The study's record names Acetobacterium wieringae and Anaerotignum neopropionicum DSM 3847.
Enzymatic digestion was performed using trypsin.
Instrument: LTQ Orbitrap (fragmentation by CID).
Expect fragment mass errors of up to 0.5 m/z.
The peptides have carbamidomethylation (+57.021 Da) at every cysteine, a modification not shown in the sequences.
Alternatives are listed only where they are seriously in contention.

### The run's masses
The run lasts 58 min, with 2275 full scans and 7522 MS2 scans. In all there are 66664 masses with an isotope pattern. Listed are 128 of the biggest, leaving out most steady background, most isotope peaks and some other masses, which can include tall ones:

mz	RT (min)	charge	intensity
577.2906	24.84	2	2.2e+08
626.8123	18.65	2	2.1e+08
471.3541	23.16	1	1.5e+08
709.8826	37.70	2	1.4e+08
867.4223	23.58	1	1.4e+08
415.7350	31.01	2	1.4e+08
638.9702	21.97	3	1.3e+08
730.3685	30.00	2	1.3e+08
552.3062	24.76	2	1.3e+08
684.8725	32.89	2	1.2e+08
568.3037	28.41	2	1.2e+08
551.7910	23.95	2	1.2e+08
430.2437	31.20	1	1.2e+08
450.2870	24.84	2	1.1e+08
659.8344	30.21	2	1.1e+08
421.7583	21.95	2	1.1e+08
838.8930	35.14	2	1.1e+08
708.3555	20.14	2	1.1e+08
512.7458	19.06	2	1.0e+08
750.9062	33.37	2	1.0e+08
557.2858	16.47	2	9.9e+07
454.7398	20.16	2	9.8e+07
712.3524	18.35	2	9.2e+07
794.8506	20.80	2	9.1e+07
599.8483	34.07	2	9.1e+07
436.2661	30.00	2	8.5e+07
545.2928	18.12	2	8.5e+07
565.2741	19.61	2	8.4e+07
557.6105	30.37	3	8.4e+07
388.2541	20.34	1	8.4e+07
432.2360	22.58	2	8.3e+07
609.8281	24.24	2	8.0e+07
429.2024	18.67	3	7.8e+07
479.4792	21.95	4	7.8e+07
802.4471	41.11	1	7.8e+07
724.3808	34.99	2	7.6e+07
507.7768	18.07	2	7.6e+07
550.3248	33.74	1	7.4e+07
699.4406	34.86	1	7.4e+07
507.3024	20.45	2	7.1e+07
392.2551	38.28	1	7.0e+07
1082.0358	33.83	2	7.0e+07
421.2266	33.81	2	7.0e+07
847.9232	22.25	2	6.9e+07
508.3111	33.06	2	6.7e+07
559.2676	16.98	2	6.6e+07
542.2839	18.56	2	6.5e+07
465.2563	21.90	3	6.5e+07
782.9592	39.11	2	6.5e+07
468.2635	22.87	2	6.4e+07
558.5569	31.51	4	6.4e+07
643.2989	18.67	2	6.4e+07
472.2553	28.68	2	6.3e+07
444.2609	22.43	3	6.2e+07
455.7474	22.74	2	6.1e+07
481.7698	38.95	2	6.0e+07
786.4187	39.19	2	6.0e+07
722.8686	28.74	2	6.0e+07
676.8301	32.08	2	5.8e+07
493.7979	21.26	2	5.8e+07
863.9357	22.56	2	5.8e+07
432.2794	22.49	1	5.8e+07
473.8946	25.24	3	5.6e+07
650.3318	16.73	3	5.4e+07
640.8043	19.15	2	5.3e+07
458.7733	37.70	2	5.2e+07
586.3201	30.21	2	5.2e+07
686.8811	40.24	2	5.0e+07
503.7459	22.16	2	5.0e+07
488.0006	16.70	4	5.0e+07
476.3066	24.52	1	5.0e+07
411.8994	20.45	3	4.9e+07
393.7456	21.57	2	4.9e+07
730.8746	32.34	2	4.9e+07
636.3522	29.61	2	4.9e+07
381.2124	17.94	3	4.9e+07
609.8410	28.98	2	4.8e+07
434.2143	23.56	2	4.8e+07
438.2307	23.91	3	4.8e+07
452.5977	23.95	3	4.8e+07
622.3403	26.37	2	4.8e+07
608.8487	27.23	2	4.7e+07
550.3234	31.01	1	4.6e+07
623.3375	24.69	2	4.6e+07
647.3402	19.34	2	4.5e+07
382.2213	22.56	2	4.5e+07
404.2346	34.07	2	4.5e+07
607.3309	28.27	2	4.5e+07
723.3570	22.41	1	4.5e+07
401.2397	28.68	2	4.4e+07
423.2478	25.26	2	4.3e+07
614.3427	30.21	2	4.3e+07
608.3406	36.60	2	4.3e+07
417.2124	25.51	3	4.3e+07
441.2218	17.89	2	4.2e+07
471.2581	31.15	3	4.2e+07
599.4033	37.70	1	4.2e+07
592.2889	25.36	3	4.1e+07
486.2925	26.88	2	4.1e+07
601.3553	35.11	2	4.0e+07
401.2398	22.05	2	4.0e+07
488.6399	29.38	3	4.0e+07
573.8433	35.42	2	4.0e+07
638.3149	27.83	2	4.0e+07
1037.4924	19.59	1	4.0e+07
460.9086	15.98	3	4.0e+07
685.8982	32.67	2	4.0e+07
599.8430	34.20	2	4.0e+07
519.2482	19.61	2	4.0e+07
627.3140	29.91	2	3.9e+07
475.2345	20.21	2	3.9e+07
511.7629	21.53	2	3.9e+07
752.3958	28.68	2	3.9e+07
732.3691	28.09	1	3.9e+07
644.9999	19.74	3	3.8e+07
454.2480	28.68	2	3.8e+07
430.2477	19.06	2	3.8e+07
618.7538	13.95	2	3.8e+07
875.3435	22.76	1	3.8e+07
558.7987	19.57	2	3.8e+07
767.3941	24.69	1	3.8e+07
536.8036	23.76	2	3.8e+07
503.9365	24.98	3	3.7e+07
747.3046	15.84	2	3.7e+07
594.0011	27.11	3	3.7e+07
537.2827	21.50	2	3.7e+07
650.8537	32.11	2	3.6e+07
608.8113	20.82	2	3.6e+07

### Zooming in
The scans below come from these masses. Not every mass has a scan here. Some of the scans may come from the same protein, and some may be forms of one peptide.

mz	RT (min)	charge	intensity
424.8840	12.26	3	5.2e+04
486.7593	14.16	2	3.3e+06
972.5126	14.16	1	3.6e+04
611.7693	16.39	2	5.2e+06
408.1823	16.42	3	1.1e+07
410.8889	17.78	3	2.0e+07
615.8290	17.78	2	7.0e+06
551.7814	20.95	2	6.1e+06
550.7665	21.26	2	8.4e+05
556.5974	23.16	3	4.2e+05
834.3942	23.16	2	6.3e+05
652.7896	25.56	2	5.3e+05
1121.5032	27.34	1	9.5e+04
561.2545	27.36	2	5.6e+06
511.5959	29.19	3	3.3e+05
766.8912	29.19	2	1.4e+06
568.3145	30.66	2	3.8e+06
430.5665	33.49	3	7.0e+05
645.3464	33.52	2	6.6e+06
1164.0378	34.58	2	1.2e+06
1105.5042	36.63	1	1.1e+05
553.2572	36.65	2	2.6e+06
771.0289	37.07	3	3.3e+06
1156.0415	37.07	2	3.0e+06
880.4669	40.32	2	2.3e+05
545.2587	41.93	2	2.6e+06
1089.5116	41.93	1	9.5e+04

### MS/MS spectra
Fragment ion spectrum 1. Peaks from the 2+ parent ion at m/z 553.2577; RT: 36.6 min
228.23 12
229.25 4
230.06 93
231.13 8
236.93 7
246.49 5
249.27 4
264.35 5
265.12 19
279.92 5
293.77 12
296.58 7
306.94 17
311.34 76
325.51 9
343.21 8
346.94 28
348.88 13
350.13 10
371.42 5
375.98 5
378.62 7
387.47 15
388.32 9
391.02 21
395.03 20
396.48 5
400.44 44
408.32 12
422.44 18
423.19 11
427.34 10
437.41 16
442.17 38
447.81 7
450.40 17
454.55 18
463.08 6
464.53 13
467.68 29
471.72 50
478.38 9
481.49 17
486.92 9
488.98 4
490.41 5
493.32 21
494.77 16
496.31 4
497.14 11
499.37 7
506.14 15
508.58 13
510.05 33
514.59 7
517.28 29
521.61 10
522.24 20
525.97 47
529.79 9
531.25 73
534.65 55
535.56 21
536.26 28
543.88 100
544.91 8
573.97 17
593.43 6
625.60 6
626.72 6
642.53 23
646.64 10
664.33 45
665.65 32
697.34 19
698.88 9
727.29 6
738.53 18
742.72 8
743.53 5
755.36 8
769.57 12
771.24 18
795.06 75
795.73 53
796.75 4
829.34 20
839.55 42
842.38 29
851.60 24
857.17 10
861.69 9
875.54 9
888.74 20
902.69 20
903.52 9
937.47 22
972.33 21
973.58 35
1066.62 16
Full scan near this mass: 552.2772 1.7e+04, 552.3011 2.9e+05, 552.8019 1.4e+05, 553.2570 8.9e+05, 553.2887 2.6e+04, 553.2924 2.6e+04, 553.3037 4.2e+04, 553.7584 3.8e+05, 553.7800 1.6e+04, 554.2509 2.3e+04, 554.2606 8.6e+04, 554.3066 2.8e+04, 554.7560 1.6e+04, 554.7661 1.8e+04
Annotated peaks:
  464.53 y4
  593.43 y5 +E
  664.33 y6 +A
  795.73 y7 +M
  471.72 y8(2+) +M[Oxidation]
  311.34 b2 +YM[Oxidation]
  442.17 b3 +M
  642.53 b5 +AE
  755.36 b6 +L
  902.69 b7 +F
  543.88 precursor-H2O(2+)
  796.75 y7 13C
  903.52 b7 13C
Candidates:
* YM[Oxidation]MAELFGK	98%

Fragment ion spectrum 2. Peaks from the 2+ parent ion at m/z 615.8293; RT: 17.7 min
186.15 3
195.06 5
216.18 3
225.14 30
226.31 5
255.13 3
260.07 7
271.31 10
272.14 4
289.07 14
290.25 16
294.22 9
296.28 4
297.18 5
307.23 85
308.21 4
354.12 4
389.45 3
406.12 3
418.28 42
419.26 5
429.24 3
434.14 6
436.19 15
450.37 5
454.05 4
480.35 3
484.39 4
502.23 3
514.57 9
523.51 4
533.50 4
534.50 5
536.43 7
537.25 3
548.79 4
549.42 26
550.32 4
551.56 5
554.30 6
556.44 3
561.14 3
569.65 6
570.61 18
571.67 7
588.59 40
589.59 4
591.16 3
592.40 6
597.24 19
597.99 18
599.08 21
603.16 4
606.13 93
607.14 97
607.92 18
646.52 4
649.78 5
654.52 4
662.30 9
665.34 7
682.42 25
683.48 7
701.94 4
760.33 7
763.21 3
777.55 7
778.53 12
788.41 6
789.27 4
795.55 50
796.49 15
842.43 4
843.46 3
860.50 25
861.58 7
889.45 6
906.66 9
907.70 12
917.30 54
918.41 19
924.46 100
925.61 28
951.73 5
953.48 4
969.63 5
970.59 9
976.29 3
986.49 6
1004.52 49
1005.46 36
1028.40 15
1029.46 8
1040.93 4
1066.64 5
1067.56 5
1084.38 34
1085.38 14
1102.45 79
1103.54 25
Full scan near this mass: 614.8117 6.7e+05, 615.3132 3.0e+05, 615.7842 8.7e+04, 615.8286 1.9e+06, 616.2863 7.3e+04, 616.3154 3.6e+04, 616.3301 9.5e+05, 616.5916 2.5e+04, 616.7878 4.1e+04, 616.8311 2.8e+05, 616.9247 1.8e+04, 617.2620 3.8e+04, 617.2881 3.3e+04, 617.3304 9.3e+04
Annotated peaks:
  307.23 y2 +CK
  436.19 y3 +E
  549.42 y4 +I
  662.30 y5 +L
  860.50 y7 +PT
  917.30 y8 +G
  1102.45 y10 +GQ
  186.15 b2 +KG
  682.42 b7
  795.55 b8 +I
  924.46 b9 +E
  1084.38 b10 +C
  289.07 y2-H2O
  290.25 y2-NH3
  842.43 y7-H2O
  296.28 b3-H2O
  297.18 b3-NH3
  354.12 b4-NH3
  665.34 b7-NH3
  777.55 b8-H2O
  778.53 b8-NH3
  906.66 b9-H2O
  1066.64 b10-H2O
  1067.56 b10-NH3
  607.14 precursor-H2O(2+)
  550.32 y4 13C
  683.48 b7 13C
  796.49 b8 13C
  861.58 y7 13C
  918.41 y8 13C
  925.61 b9 13C
  1085.38 b10 13C
  1103.54 y10 13C
Candidates:
* KGQGPTLIECK	99%

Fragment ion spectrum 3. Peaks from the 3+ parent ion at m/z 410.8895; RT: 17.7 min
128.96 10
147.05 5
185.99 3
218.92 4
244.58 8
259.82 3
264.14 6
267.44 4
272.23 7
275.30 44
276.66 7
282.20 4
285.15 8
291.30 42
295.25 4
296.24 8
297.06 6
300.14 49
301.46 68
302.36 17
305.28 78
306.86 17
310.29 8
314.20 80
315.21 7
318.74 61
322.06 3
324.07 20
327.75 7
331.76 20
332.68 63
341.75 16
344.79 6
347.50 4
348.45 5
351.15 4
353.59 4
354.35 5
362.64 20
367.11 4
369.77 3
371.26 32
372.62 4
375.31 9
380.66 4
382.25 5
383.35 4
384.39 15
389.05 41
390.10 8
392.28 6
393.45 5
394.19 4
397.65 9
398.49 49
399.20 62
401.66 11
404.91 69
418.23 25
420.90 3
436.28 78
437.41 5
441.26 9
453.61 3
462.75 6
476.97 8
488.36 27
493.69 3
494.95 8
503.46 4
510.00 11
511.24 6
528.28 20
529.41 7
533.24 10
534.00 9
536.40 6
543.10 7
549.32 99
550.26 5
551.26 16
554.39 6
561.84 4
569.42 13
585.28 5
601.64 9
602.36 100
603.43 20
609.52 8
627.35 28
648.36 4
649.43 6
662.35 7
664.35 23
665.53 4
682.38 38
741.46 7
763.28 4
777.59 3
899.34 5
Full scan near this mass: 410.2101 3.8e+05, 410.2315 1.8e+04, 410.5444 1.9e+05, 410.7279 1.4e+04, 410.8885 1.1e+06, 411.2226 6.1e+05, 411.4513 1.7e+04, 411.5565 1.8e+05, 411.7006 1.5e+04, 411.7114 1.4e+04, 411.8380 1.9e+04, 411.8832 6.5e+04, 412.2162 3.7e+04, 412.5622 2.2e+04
Same neutral mass as scan 2, at another charge and at about the same time. Shared peaks include scan 2's b7, y3, y4 and y5.
Annotated peaks:
  436.28 y3 +ECK
  549.32 y4 +I
  275.30 y4(2+)
  662.35 y5 +L
  331.76 y5(2+)
  382.25 y6(2+) +T
  314.20 b3 +KGQ
  371.26 b4 +G
  569.42 b6 +PT
  285.15 b6(2+)
  682.38 b7 +L
  341.75 b7(2+)
  398.49 b8(2+) +I
  418.23 y3-H2O
  296.24 b3-H2O
  404.91 precursor-H2O(3+)
  437.41 y3 13C
  550.26 y4 13C
Candidates:
* KGQGPTLIECK	99%

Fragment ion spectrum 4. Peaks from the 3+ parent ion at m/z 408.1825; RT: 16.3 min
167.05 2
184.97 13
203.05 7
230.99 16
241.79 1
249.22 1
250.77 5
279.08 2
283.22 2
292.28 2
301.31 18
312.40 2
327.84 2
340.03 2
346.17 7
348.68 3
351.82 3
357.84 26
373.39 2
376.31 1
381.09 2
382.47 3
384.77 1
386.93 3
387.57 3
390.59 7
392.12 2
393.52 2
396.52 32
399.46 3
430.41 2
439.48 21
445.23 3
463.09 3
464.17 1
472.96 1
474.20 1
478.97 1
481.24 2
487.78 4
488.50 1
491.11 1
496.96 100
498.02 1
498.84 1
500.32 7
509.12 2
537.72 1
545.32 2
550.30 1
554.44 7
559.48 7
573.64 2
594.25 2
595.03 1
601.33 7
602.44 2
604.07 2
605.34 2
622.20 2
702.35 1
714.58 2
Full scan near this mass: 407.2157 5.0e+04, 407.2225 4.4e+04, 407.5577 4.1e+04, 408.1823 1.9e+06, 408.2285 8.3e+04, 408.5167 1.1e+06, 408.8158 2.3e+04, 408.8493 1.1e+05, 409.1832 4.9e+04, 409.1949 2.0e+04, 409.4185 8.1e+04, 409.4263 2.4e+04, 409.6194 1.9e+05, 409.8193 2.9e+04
Annotated peaks:
  500.32 y4
  601.33 y5 +T
  301.31 y5(2+)
  714.58 y6 +I
  357.84 y6(2+)
  439.48 y7(2+) +Y
  496.96 y8(2+) +D
  554.44 y9(2+) +D
  230.99 b2 +DD
  346.17 b3 +D
  396.52 b7-H2O(2+)
  203.05 a2
  602.44 y5 13C
Candidates:
* DDDYITSTHR	99%

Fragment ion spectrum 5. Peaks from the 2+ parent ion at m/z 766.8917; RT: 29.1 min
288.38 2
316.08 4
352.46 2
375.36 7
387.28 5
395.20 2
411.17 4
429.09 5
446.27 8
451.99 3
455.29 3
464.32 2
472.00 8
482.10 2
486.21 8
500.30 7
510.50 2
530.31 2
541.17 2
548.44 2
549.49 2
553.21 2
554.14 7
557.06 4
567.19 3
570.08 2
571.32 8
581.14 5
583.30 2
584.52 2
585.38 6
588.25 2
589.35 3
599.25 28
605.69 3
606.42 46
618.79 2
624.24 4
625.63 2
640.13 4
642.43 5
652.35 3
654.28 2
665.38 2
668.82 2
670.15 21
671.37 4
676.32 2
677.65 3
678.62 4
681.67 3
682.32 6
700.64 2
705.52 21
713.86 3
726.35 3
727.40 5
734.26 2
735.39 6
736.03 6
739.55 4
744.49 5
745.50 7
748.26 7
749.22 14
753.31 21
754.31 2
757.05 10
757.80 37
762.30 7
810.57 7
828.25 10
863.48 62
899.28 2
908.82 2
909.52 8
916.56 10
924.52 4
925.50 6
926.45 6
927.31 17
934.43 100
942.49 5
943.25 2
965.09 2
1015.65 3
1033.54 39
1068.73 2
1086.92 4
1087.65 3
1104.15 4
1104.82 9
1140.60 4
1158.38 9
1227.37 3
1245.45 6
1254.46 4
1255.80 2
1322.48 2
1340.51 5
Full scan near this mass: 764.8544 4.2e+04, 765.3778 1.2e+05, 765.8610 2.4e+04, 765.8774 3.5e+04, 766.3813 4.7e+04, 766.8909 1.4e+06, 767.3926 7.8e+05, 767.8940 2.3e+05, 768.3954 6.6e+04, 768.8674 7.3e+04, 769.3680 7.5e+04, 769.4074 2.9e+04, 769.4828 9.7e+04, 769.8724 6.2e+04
Annotated peaks:
  288.38 y2 +LR
  375.36 y3 +S
  446.27 y4 +A
  606.42 y5 +C
  705.52 y6 +V
  762.30 y7 +G
  863.48 y8 +T
  934.43 y9 +A
  1033.54 y10 +V
  1104.82 y11 +A
  500.30 b5
  599.25 b6 +V
  670.15 b7 +A
  828.25 b9 +TG
  927.31 b10 +V
  1158.38 b12 +CA
  1245.45 b13 +S
  588.25 y5-H2O
  589.35 y5-NH3
  916.56 y9-H2O
  411.17 b4-H2O
  652.35 b7-H2O
  753.31 b8-H2O
  909.52 b10-H2O
  1140.60 b12-H2O
  571.32 a6
  757.80 precursor-H2O(2+)
  754.31 b8-H2O 13C
Candidates:
* IGEEAVATGVCASLR	99%

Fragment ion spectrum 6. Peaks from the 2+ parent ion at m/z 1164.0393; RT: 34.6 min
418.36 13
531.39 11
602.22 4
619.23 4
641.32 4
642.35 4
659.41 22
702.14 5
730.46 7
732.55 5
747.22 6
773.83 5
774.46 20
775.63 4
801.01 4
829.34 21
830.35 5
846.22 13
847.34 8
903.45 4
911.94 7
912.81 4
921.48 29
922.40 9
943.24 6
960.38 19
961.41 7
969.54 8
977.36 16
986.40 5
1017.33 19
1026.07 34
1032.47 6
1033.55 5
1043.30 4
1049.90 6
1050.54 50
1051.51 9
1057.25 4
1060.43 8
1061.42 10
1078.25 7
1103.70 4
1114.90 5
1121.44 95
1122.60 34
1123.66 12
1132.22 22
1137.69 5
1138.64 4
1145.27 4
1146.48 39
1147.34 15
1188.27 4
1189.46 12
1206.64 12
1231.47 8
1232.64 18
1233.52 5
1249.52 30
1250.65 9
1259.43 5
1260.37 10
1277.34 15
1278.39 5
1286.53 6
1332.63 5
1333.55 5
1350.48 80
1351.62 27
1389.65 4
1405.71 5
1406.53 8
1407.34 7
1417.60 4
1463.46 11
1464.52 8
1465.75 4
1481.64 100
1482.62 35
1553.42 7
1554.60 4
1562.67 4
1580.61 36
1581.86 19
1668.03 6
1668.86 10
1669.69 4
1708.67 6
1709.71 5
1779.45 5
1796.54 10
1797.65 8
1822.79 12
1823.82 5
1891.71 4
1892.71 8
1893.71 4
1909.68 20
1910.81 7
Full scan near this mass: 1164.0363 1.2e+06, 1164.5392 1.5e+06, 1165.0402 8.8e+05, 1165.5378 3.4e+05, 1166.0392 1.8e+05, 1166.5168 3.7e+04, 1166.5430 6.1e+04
Annotated peaks:
  418.36 y3 +NER
  531.39 y4 +L
  659.41 y5 +Q
  774.46 y6 +D
  921.48 y7 +M[Oxidation]
  1050.54 y8 +E
  1121.44 y9 +A
  1249.52 y10 +Q
  1350.48 y11 +T
  1481.64 y12 +M
  1580.61 y13 +V
  1708.67 y14 +Q
  1822.79 y15 +N
  911.94 y15(2+)
  969.54 y16(2+) +D
  1026.07 y17(2+) +L
  619.23 b5
  747.22 b6 +Q
  846.22 b7 +V
  977.36 b8 +M
  1206.64 b10 +TQ
  1406.53 b12 +AE
  1668.86 b14 +M[Oxidation]D
  1796.54 b15 +Q
  1909.68 b16 +L
  641.32 y5-H2O
  642.35 y5-NH3
  1032.47 y8-H2O
  1231.47 y10-H2O
  1232.64 y10-NH3
  1332.63 y11-H2O
  1333.55 y11-NH3
  1463.46 y12-H2O
  1562.67 y13-H2O
  602.22 b5-NH3
  730.46 b6-NH3
  829.34 b7-NH3
  960.38 b8-NH3
  1060.43 b9-H2O
  1061.42 b9-NH3
  1189.46 b10-NH3
  1389.65 b12-NH3
  1891.71 b16-H2O
  1892.71 b16-NH3
  775.63 y6 13C
  830.35 b7-NH3 13C
  847.34 b7 13C
  922.40 y7 13C
  961.41 b8-NH3 13C
  1051.51 y8 13C
  1122.60 y9 13C
  1233.52 y10-NH3 13C
  1250.65 y10 13C
  1351.62 y11 13C
  1407.34 b12 13C
  1482.62 y12 13C
  1669.69 b14 13C
  1709.71 y14 13C
  1797.65 b15 13C
  1823.82 y15 13C
  1893.71 b16-NH3 13C
  1910.81 b16 13C
Candidates:
* YILDNQVMTQAEM[Oxidation]DQLNER	99%

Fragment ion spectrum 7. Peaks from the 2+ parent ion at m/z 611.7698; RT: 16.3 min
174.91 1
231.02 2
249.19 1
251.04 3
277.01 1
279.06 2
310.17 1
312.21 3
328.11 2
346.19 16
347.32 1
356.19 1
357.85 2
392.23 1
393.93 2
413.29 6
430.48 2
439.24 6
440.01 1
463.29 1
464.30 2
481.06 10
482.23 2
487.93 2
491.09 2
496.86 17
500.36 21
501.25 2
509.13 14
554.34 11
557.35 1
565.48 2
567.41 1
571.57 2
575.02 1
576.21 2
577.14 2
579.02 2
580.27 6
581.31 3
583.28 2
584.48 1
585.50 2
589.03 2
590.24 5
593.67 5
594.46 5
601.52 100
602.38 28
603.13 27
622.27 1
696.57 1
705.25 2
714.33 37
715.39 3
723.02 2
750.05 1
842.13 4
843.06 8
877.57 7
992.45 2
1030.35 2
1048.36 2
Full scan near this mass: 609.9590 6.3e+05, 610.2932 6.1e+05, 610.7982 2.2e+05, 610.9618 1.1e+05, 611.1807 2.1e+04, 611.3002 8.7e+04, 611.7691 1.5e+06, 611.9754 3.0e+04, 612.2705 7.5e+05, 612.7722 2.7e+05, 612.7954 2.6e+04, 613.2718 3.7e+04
The same neutral mass as scan 4, in a different charge state and at about the same time. Recurring here: that scan's b2, b3, y4, y5, y6, y7(2+), y8(2+) and y9(2+).
Annotated peaks:
  312.21 y2 +HR
  413.29 y3 +T
  500.36 y4 +S
  601.52 y5 +T
  714.33 y6 +I
  877.57 y7 +Y
  439.24 y7(2+)
  992.45 y8 +D
  496.86 y8(2+)
  554.34 y9(2+) +D
  231.02 b2 +DD
  346.19 b3 +D
  509.13 b4 +Y
  583.28 y5-H2O
  481.06 a4
  603.13 precursor-H2O(2+)
  501.25 y4 13C
  602.38 y5 13C
  715.39 y6 13C
Candidates:
* DDDYITSTHR	99%

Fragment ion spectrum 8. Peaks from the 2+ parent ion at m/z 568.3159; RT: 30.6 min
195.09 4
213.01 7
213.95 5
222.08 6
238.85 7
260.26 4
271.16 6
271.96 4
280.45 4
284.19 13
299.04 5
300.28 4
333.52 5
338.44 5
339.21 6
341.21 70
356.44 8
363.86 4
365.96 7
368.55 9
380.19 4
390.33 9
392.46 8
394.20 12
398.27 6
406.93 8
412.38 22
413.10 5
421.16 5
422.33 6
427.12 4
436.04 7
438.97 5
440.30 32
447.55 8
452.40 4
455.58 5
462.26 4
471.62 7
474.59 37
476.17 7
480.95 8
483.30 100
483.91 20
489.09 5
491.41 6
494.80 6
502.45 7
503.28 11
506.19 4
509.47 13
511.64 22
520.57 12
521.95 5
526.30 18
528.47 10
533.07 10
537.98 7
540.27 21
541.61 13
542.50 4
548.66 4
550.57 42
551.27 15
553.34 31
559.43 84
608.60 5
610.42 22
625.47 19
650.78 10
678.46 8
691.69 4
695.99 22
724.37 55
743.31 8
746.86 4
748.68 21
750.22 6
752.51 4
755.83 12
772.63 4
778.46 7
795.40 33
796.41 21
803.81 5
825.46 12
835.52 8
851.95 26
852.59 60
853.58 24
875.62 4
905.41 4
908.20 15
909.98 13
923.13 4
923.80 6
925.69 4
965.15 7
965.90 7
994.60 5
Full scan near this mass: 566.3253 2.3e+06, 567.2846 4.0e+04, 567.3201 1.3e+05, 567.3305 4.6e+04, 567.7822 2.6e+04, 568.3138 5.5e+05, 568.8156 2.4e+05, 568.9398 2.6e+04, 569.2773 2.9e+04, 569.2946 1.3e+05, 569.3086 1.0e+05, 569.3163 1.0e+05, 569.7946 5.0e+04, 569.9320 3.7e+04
Annotated peaks:
  213.01 y2 +GH
  440.30 y5 +VGA
  553.34 y6 +I
  610.42 y7 +G
  724.37 y8 +N
  795.40 y9 +A
  483.30 y11(2+) +LG
  412.38 b5
  526.30 b6 +N
  195.09 y2-H2O
  394.20 b5-H2O
  678.46 b8-H2O
  284.19 y3 or b3
  341.21 y4 or b4
  852.59 y10 or b10
  559.43 precursor-H2O(2+)
  796.41 y9 13C
Candidates:
* GILGANGIVGAGH	99%

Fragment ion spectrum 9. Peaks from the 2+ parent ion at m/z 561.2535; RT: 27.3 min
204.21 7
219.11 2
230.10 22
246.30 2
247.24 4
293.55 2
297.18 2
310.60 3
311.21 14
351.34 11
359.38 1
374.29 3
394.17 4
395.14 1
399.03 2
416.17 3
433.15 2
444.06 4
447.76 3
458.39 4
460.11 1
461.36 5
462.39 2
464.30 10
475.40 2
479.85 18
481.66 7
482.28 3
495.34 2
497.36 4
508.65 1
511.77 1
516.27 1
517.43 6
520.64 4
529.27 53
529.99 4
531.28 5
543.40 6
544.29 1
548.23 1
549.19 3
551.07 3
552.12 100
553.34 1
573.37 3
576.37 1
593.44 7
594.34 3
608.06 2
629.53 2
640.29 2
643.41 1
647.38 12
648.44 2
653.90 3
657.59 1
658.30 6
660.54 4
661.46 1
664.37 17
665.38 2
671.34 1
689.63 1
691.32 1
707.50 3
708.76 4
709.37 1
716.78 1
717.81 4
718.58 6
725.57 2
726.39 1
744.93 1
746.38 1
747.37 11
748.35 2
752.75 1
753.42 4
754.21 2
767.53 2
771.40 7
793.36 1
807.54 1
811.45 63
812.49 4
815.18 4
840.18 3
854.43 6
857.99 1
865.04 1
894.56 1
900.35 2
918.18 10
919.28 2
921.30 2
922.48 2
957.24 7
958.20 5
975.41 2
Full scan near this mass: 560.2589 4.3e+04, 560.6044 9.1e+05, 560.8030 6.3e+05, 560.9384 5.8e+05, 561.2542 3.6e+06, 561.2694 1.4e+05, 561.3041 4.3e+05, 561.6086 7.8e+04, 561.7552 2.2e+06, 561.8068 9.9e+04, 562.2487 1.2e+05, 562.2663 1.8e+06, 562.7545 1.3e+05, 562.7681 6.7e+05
Relative to scan 1, the neutral mass is about 15.99 Da heavier. Shared peaks include scan 1's b2, y4, y5 and y6. Shifted by that mass, divided by the ion's charge: that scan's b5 to 658.30, b6 to 771.40, y7 to 811.45, y8(2+) to 479.85.
Annotated peaks:
  204.21 y2 +GK
  351.34 y3 +F
  464.30 y4 +L
  593.44 y5 +E
  664.37 y6 +A
  811.45 y7 +M[Oxidation]
  479.85 y8(2+) +M[Oxidation]
  311.21 b2 +YM[Oxidation]
  529.27 b4 +M[Oxidation]A
  658.30 b5 +E
  771.40 b6 +L
  975.41 b8 +FG
  647.38 y6-NH3
  640.29 b5-H2O
  753.42 b6-H2O
  900.35 b7-H2O
  552.12 precursor-H2O(2+)
  594.34 y5 13C
  648.44 y6-NH3 13C
  665.38 y6 13C
  812.49 y7 13C
Candidates:
* YM[Oxidation]M[Oxidation]AELFGK	99%

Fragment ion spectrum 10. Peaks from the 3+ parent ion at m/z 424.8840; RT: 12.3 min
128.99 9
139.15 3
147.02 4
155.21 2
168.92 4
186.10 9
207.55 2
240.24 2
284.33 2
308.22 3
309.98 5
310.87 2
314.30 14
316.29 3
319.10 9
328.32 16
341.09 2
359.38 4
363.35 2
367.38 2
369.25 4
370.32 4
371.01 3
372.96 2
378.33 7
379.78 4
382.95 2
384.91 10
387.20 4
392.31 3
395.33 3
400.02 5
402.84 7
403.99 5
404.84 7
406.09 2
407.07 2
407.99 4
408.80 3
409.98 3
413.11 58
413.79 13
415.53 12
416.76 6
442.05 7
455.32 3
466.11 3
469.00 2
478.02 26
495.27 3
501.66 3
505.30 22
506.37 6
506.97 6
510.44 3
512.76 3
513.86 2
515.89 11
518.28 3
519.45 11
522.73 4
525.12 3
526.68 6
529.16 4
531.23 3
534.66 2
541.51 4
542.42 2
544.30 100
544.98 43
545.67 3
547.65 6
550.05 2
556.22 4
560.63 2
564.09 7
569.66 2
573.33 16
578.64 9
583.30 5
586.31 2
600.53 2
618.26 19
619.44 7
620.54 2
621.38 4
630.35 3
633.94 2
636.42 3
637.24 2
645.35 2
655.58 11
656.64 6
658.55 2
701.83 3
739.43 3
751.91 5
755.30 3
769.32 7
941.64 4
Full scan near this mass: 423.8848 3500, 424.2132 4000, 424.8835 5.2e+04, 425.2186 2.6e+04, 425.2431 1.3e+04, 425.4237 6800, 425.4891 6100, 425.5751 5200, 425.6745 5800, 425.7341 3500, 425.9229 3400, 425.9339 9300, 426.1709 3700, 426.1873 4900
Annotated peaks:
  147.02 y1 +K
  505.30 y5
  618.26 y6 +I
  755.30 y7 +H
  515.89 y10(2+) +GSM
  544.30 y11(2+) +G
  186.10 b2 +GK
  387.20 b5 +GGS
  518.28 b6 +M
  328.32 b7(2+) +H
  384.91 b8(2+) +I
  478.02 b10(2+) +AD
  128.99 y1-H2O
  506.37 y5 13C
  619.44 y6 13C
Candidates:
* GKGGSMHIADATK	99%

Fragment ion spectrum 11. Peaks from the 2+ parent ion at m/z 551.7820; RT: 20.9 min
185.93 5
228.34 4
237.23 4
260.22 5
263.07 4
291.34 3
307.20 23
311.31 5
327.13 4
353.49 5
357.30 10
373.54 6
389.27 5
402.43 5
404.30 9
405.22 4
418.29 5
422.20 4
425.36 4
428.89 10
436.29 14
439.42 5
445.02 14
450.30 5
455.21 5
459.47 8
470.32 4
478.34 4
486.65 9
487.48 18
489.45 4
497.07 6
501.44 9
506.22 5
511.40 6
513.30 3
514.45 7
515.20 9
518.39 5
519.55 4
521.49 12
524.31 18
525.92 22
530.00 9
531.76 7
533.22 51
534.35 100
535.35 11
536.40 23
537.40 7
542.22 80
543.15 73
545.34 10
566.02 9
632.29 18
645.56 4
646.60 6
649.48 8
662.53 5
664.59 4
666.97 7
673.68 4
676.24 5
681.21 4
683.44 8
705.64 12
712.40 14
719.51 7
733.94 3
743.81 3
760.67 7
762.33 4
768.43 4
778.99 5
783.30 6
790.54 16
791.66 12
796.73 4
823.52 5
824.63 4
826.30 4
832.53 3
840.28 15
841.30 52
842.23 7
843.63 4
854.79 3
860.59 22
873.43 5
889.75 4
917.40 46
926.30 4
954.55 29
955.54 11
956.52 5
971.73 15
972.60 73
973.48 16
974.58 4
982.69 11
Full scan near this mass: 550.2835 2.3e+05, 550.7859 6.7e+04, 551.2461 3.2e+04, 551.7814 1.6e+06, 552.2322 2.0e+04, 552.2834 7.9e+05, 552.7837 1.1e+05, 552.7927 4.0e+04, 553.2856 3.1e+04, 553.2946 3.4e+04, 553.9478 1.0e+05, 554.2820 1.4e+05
Against scan 2, this peptide measures about 128.09 Da lighter. Shared peaks include scan 2's y2, y3, y5, y7 and y8.
Annotated peaks:
  307.20 y2 +CK
  436.29 y3 +E
  662.53 y5 +LI
  860.59 y7 +PT
  917.40 y8 +G
  536.40 b6-H2O
  649.48 b7-H2O
Candidates:
* GQGPTLIECK	50%

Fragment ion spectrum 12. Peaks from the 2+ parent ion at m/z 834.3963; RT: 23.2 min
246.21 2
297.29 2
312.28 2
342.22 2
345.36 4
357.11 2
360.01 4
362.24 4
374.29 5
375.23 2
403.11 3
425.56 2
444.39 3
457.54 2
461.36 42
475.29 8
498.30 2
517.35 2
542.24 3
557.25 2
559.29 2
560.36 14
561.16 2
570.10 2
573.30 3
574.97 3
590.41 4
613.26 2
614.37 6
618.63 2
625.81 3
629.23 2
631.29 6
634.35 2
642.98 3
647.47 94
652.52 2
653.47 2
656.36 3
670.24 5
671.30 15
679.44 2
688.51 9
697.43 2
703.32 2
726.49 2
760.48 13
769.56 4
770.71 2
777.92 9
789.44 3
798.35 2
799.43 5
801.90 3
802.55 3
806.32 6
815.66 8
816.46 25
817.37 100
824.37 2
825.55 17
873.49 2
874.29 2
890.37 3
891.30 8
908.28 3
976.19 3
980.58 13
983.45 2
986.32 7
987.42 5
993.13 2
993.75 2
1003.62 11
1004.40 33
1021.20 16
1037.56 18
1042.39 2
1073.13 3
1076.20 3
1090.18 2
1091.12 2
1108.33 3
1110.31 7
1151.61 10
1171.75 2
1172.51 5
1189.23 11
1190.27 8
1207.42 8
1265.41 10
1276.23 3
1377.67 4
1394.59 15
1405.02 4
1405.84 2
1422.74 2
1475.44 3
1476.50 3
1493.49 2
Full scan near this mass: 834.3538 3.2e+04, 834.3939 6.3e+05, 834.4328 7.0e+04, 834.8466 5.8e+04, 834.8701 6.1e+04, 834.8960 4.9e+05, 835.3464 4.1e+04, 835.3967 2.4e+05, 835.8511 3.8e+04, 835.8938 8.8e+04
Annotated peaks:
  374.29 y3 +QAR
  461.36 y4 +S
  560.36 y5 +V
  647.47 y6 +S
  760.48 y7 +I
  817.37 y8 +G
  980.58 y9 +Y
  1037.56 y10 +G
  1151.61 y11 +N
  1265.41 y12 +N
  1394.59 y13 +E
  777.92 y14(2+) +C
  403.11 b3 +ICE
  517.35 b4 +N
  631.29 b5 +N
  688.51 b6 +G
  908.28 b8 +YG
  1021.20 b9 +I
  1207.42 b11 +SV
  1422.74 b13 +SQ
  542.24 y5-H2O
  799.43 y8-H2O
  1377.67 y13-NH3
  614.37 b5-NH3
  670.24 b6-H2O
  671.30 b6-NH3
  890.37 b8-H2O
  891.30 b8-NH3
  1003.62 b9-H2O
  1004.40 b9-NH3
  825.55 precursor-H2O(2+)
Candidates:
* ICENNGYGISVSQAR	99%

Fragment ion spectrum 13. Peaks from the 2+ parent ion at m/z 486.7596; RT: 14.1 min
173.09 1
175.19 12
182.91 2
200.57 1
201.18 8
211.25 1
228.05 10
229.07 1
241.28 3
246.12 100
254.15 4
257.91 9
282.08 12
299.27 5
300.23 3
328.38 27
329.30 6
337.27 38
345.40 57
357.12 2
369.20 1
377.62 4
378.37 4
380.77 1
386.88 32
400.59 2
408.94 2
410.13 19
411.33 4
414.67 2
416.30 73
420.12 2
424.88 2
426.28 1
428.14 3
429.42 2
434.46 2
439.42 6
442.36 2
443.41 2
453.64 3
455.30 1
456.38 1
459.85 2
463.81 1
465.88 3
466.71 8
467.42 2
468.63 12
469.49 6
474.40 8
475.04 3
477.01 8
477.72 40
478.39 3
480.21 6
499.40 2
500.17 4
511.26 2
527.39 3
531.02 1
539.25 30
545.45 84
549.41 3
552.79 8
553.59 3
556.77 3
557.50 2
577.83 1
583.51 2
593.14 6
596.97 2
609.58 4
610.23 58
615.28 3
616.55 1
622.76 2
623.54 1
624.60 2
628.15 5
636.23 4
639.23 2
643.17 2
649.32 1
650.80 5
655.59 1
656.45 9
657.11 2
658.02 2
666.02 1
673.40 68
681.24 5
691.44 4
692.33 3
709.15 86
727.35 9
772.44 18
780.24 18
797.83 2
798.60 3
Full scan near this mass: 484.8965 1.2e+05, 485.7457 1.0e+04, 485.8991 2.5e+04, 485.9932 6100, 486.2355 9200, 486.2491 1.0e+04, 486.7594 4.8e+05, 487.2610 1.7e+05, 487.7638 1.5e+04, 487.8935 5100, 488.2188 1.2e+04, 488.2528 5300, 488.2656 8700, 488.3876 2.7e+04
Annotated peaks:
  175.19 y1 +R
  246.12 y2 +A
  345.40 y3 +V
  416.30 y4 +A
  545.45 y5 +E
  673.40 y6 +Q
  337.27 y6(2+)
  772.44 y7 +V
  386.88 y7(2+)
  201.18 b2 +EA
  428.14 b4 +VQ
  727.35 b7 +EAV
  228.05 y2-H2O
  527.39 y5-H2O
  656.45 y6-NH3
  282.08 b3-H2O
  410.13 b4-H2O
  539.25 b5-H2O
  610.23 b6-H2O
  780.24 b8-H2O
  328.38 y6-H2O(2+) or y3-NH3
  477.72 precursor-H2O(2+)
Candidates:
* EAVQEAVAR	99%

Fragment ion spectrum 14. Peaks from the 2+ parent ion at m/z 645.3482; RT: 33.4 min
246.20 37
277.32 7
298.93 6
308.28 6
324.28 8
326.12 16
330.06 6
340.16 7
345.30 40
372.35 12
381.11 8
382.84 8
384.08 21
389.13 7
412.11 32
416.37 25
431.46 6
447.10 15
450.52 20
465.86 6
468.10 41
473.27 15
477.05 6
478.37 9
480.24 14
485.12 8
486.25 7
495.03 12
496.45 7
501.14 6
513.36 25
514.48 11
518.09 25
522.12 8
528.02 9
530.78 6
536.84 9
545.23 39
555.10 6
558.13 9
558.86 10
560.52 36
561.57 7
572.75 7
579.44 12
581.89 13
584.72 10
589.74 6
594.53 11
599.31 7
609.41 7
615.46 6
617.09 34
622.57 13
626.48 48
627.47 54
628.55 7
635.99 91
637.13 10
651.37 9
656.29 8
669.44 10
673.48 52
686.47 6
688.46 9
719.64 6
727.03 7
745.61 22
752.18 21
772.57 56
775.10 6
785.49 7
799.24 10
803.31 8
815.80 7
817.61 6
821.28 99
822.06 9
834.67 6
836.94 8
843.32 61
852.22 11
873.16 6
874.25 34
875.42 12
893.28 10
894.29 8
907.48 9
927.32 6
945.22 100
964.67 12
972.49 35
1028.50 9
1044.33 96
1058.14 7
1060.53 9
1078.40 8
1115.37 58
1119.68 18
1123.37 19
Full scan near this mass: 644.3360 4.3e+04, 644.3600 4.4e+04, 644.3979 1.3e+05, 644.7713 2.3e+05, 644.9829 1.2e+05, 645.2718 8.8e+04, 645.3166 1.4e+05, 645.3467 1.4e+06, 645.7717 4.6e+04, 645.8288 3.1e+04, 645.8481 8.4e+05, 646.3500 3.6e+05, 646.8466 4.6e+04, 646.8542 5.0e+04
Relative to scan 13, this peptide measures about 317.18 Da heavier. Shared peaks include that scan's y2, y3, y4, y5, y6 and y7. Shifted by that mass: that scan's b2 to 518.09 (b5 here), b7 to 1044.33 (b10 here).
Annotated peaks:
  246.20 y2 +AR
  345.30 y3 +V
  416.37 y4 +A
  545.23 y5 +E
  673.48 y6 +Q
  772.57 y7 +V
  843.32 y8 +A
  972.49 y9 +E
  1119.68 y10 +F
  560.52 y10(2+)
  447.10 b4
  518.09 b5 +A
  617.09 b6 +V
  874.25 b8 +QE
  945.22 b9 +A
  1044.33 b10 +V
  1115.37 b11 +A
  656.29 y6-NH3
  599.31 b6-H2O
  927.32 b9-H2O
  635.99 precursor-H2O(2+)
  875.42 b8 13C
Candidates:
* AVFEAVQEAVAR	99%

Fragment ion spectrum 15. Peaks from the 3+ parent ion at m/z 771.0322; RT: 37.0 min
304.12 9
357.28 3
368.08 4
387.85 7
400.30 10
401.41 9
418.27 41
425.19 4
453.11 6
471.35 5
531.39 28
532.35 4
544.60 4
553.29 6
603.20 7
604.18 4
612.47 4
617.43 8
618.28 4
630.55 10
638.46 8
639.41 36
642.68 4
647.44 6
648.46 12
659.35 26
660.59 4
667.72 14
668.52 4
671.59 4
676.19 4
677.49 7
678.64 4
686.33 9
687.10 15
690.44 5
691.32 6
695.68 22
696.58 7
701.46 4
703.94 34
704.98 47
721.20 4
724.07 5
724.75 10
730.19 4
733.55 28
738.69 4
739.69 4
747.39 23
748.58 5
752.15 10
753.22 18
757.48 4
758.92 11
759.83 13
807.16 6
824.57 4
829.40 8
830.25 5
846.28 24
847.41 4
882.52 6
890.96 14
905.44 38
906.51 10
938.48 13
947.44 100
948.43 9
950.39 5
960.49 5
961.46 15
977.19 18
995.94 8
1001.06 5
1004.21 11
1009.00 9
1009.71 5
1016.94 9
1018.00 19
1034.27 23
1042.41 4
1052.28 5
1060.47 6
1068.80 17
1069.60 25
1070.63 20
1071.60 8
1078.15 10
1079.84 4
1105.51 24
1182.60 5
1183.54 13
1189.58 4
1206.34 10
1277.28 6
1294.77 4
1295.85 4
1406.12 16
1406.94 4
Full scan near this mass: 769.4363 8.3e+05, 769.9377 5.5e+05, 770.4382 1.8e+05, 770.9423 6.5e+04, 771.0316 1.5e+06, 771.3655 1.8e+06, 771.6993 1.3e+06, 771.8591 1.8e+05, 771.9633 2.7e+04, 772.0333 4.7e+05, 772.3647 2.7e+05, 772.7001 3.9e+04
Against scan 6, this peptide measures about 15.99 Da lighter. Shared peaks include that scan's b6, b7, y3, y4 and y5. Moved by the same mass, divided by the ion's charge: that scan's y7 to 905.44, y8 to 1034.27, y9 to 1105.51, y16(2+) to 961.46, y17(2+) to 1018.00.
Annotated peaks:
  304.12 y2 +ER
  418.27 y3 +N
  531.39 y4 +L
  659.35 y5 +Q
  905.44 y7 +MD
  1034.27 y8 +E
  1105.51 y9 +A
  553.29 y9(2+)
  617.43 y10(2+) +Q
  667.72 y11(2+) +T
  733.55 y12(2+) +M
  961.46 y16(2+)
  1018.00 y17(2+) +L
  747.39 b6
  846.28 b7 +V
  639.41 b11(2+)
  703.94 b12(2+) +E
  890.96 b15(2+) +MDQ
  947.44 b16(2+) +L
  400.30 y3-H2O
  1009.00 y17-H2O(2+)
  829.40 b7-NH3
  960.49 b8-NH3
  630.55 b11-H2O(2+)
  938.48 b16-H2O(2+)
  532.35 y4 13C
  748.58 b6 13C
  830.25 b7-NH3 13C
  847.41 b7 13C
  906.51 y7 13C
Candidates:
* YILDNQVMTQAEMDQLNER	99%

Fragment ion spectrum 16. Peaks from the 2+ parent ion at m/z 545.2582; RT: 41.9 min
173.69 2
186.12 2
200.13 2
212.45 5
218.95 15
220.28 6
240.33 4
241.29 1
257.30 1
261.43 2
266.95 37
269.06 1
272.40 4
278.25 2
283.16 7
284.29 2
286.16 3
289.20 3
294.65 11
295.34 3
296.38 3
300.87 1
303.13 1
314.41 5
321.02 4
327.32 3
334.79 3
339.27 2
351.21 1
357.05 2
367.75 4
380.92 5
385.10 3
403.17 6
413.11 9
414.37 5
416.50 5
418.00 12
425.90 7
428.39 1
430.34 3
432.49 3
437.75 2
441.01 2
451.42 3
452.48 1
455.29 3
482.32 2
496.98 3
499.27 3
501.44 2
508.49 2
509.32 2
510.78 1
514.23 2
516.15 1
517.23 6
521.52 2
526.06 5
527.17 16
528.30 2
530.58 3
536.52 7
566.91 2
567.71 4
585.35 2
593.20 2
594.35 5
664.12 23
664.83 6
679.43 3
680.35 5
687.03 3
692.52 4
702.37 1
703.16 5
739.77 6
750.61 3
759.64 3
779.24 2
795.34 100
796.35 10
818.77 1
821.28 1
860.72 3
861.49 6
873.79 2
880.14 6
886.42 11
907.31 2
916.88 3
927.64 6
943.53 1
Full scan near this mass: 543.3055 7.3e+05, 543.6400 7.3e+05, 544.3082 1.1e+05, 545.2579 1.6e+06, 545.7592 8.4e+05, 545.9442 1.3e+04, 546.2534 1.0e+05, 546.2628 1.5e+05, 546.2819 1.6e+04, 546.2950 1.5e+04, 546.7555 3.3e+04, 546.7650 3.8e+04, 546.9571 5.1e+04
Against scan 1, this peptide measures about 16.00 Da lighter. Recurring here: that scan's y6 and y7. Moved by the same mass: scan 1's b7 to 886.42.
Annotated peaks:
  664.12 y6
  795.34 y7 +M
  886.42 b7
  186.12 y2-H2O
  266.95 a2
  796.35 y7 13C
Candidates:
* YMMAELFGK	95%

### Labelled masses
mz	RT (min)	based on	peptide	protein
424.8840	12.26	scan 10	GKGGSMHIADATK	Thiamine pyrophosphate-dependent dehydrogenase E1 component subunit alpha (A0A5D0WQH5)
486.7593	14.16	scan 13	EAVQEAVAR	Thiamine pyrophosphate-dependent dehydrogenase E1 component subunit alpha (A0A5D0WQH5)
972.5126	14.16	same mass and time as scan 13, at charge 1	EAVQEAVAR	Thiamine pyrophosphate-dependent dehydrogenase E1 component subunit alpha (A0A5D0WQH5)
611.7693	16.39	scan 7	DDDYITSTHR	Thiamine pyrophosphate-dependent dehydrogenase E1 component subunit alpha (A0A5D0WQH5)
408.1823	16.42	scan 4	DDDYITSTHR	Thiamine pyrophosphate-dependent dehydrogenase E1 component subunit alpha (A0A5D0WQH5)
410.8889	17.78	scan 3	KGQGPTLIECK	Thiamine pyrophosphate-dependent dehydrogenase E1 component subunit alpha (A0A5D0WQH5)
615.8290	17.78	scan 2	KGQGPTLIECK	Thiamine pyrophosphate-dependent dehydrogenase E1 component subunit alpha (A0A5D0WQH5)
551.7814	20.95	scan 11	GQGPTLIECK (uncertain)	Thiamine pyrophosphate-dependent dehydrogenase E1 component subunit alpha (A0A5D0WQH5), if the peptide is right
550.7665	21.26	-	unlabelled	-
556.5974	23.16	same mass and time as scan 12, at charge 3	ICENNGYGISVSQAR	Thiamine pyrophosphate-dependent dehydrogenase E1 component subunit alpha (A0A5D0WQH5)
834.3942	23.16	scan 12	ICENNGYGISVSQAR	Thiamine pyrophosphate-dependent dehydrogenase E1 component subunit alpha (A0A5D0WQH5)
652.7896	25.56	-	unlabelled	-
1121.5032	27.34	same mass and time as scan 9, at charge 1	YM[Oxidation]M[Oxidation]AELFGK	Thiamine pyrophosphate-dependent dehydrogenase E1 component subunit alpha (A0A5D0WQH5)
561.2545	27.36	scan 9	YM[Oxidation]M[Oxidation]AELFGK	Thiamine pyrophosphate-dependent dehydrogenase E1 component subunit alpha (A0A5D0WQH5)
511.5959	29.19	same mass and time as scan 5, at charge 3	IGEEAVATGVCASLR	Thiamine pyrophosphate-dependent dehydrogenase E1 component subunit alpha (A0A5D0WQH5)
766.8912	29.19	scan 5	IGEEAVATGVCASLR	Thiamine pyrophosphate-dependent dehydrogenase E1 component subunit alpha (A0A5D0WQH5)
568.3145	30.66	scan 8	GILGANGIVGAGH	Thiamine pyrophosphate-dependent dehydrogenase E1 component subunit alpha (A0A5D0WQH5)
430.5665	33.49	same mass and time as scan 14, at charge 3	AVFEAVQEAVAR	Thiamine pyrophosphate-dependent dehydrogenase E1 component subunit alpha (A0A5D0WQH5)
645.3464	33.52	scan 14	AVFEAVQEAVAR	Thiamine pyrophosphate-dependent dehydrogenase E1 component subunit alpha (A0A5D0WQH5)
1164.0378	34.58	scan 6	YILDNQVMTQAEM[Oxidation]DQLNER	Thiamine pyrophosphate-dependent dehydrogenase E1 component subunit alpha (A0A5D0WQH5)
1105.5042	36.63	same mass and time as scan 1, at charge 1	YM[Oxidation]MAELFGK	Thiamine pyrophosphate-dependent dehydrogenase E1 component subunit alpha (A0A5D0WQH5)
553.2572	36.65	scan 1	YM[Oxidation]MAELFGK	Thiamine pyrophosphate-dependent dehydrogenase E1 component subunit alpha (A0A5D0WQH5)
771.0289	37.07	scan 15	YILDNQVMTQAEMDQLNER	Thiamine pyrophosphate-dependent dehydrogenase E1 component subunit alpha (A0A5D0WQH5)
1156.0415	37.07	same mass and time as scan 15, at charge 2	YILDNQVMTQAEMDQLNER	Thiamine pyrophosphate-dependent dehydrogenase E1 component subunit alpha (A0A5D0WQH5)
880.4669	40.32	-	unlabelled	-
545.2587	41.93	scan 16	YMMAELFGK	Thiamine pyrophosphate-dependent dehydrogenase E1 component subunit alpha (A0A5D0WQH5)
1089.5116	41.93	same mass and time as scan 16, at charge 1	YMMAELFGK	Thiamine pyrophosphate-dependent dehydrogenase E1 component subunit alpha (A0A5D0WQH5)

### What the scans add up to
- Scans 1, 2, 3, 4, 5, 6, 7, 8, 9, 10, 12, 13, 14, 15 and 16: 10 peptides of Thiamine pyrophosphate-dependent dehydrogenase E1 component subunit alpha (FXB42_07610, A0A5D0WQH5, Acetobacterium wieringae). These scans cover residues 32-56, 70-78, 85-110, 160-174, 202-213, 216-226 and 262-280 of its 318 residues. Scan 11 may belong here too.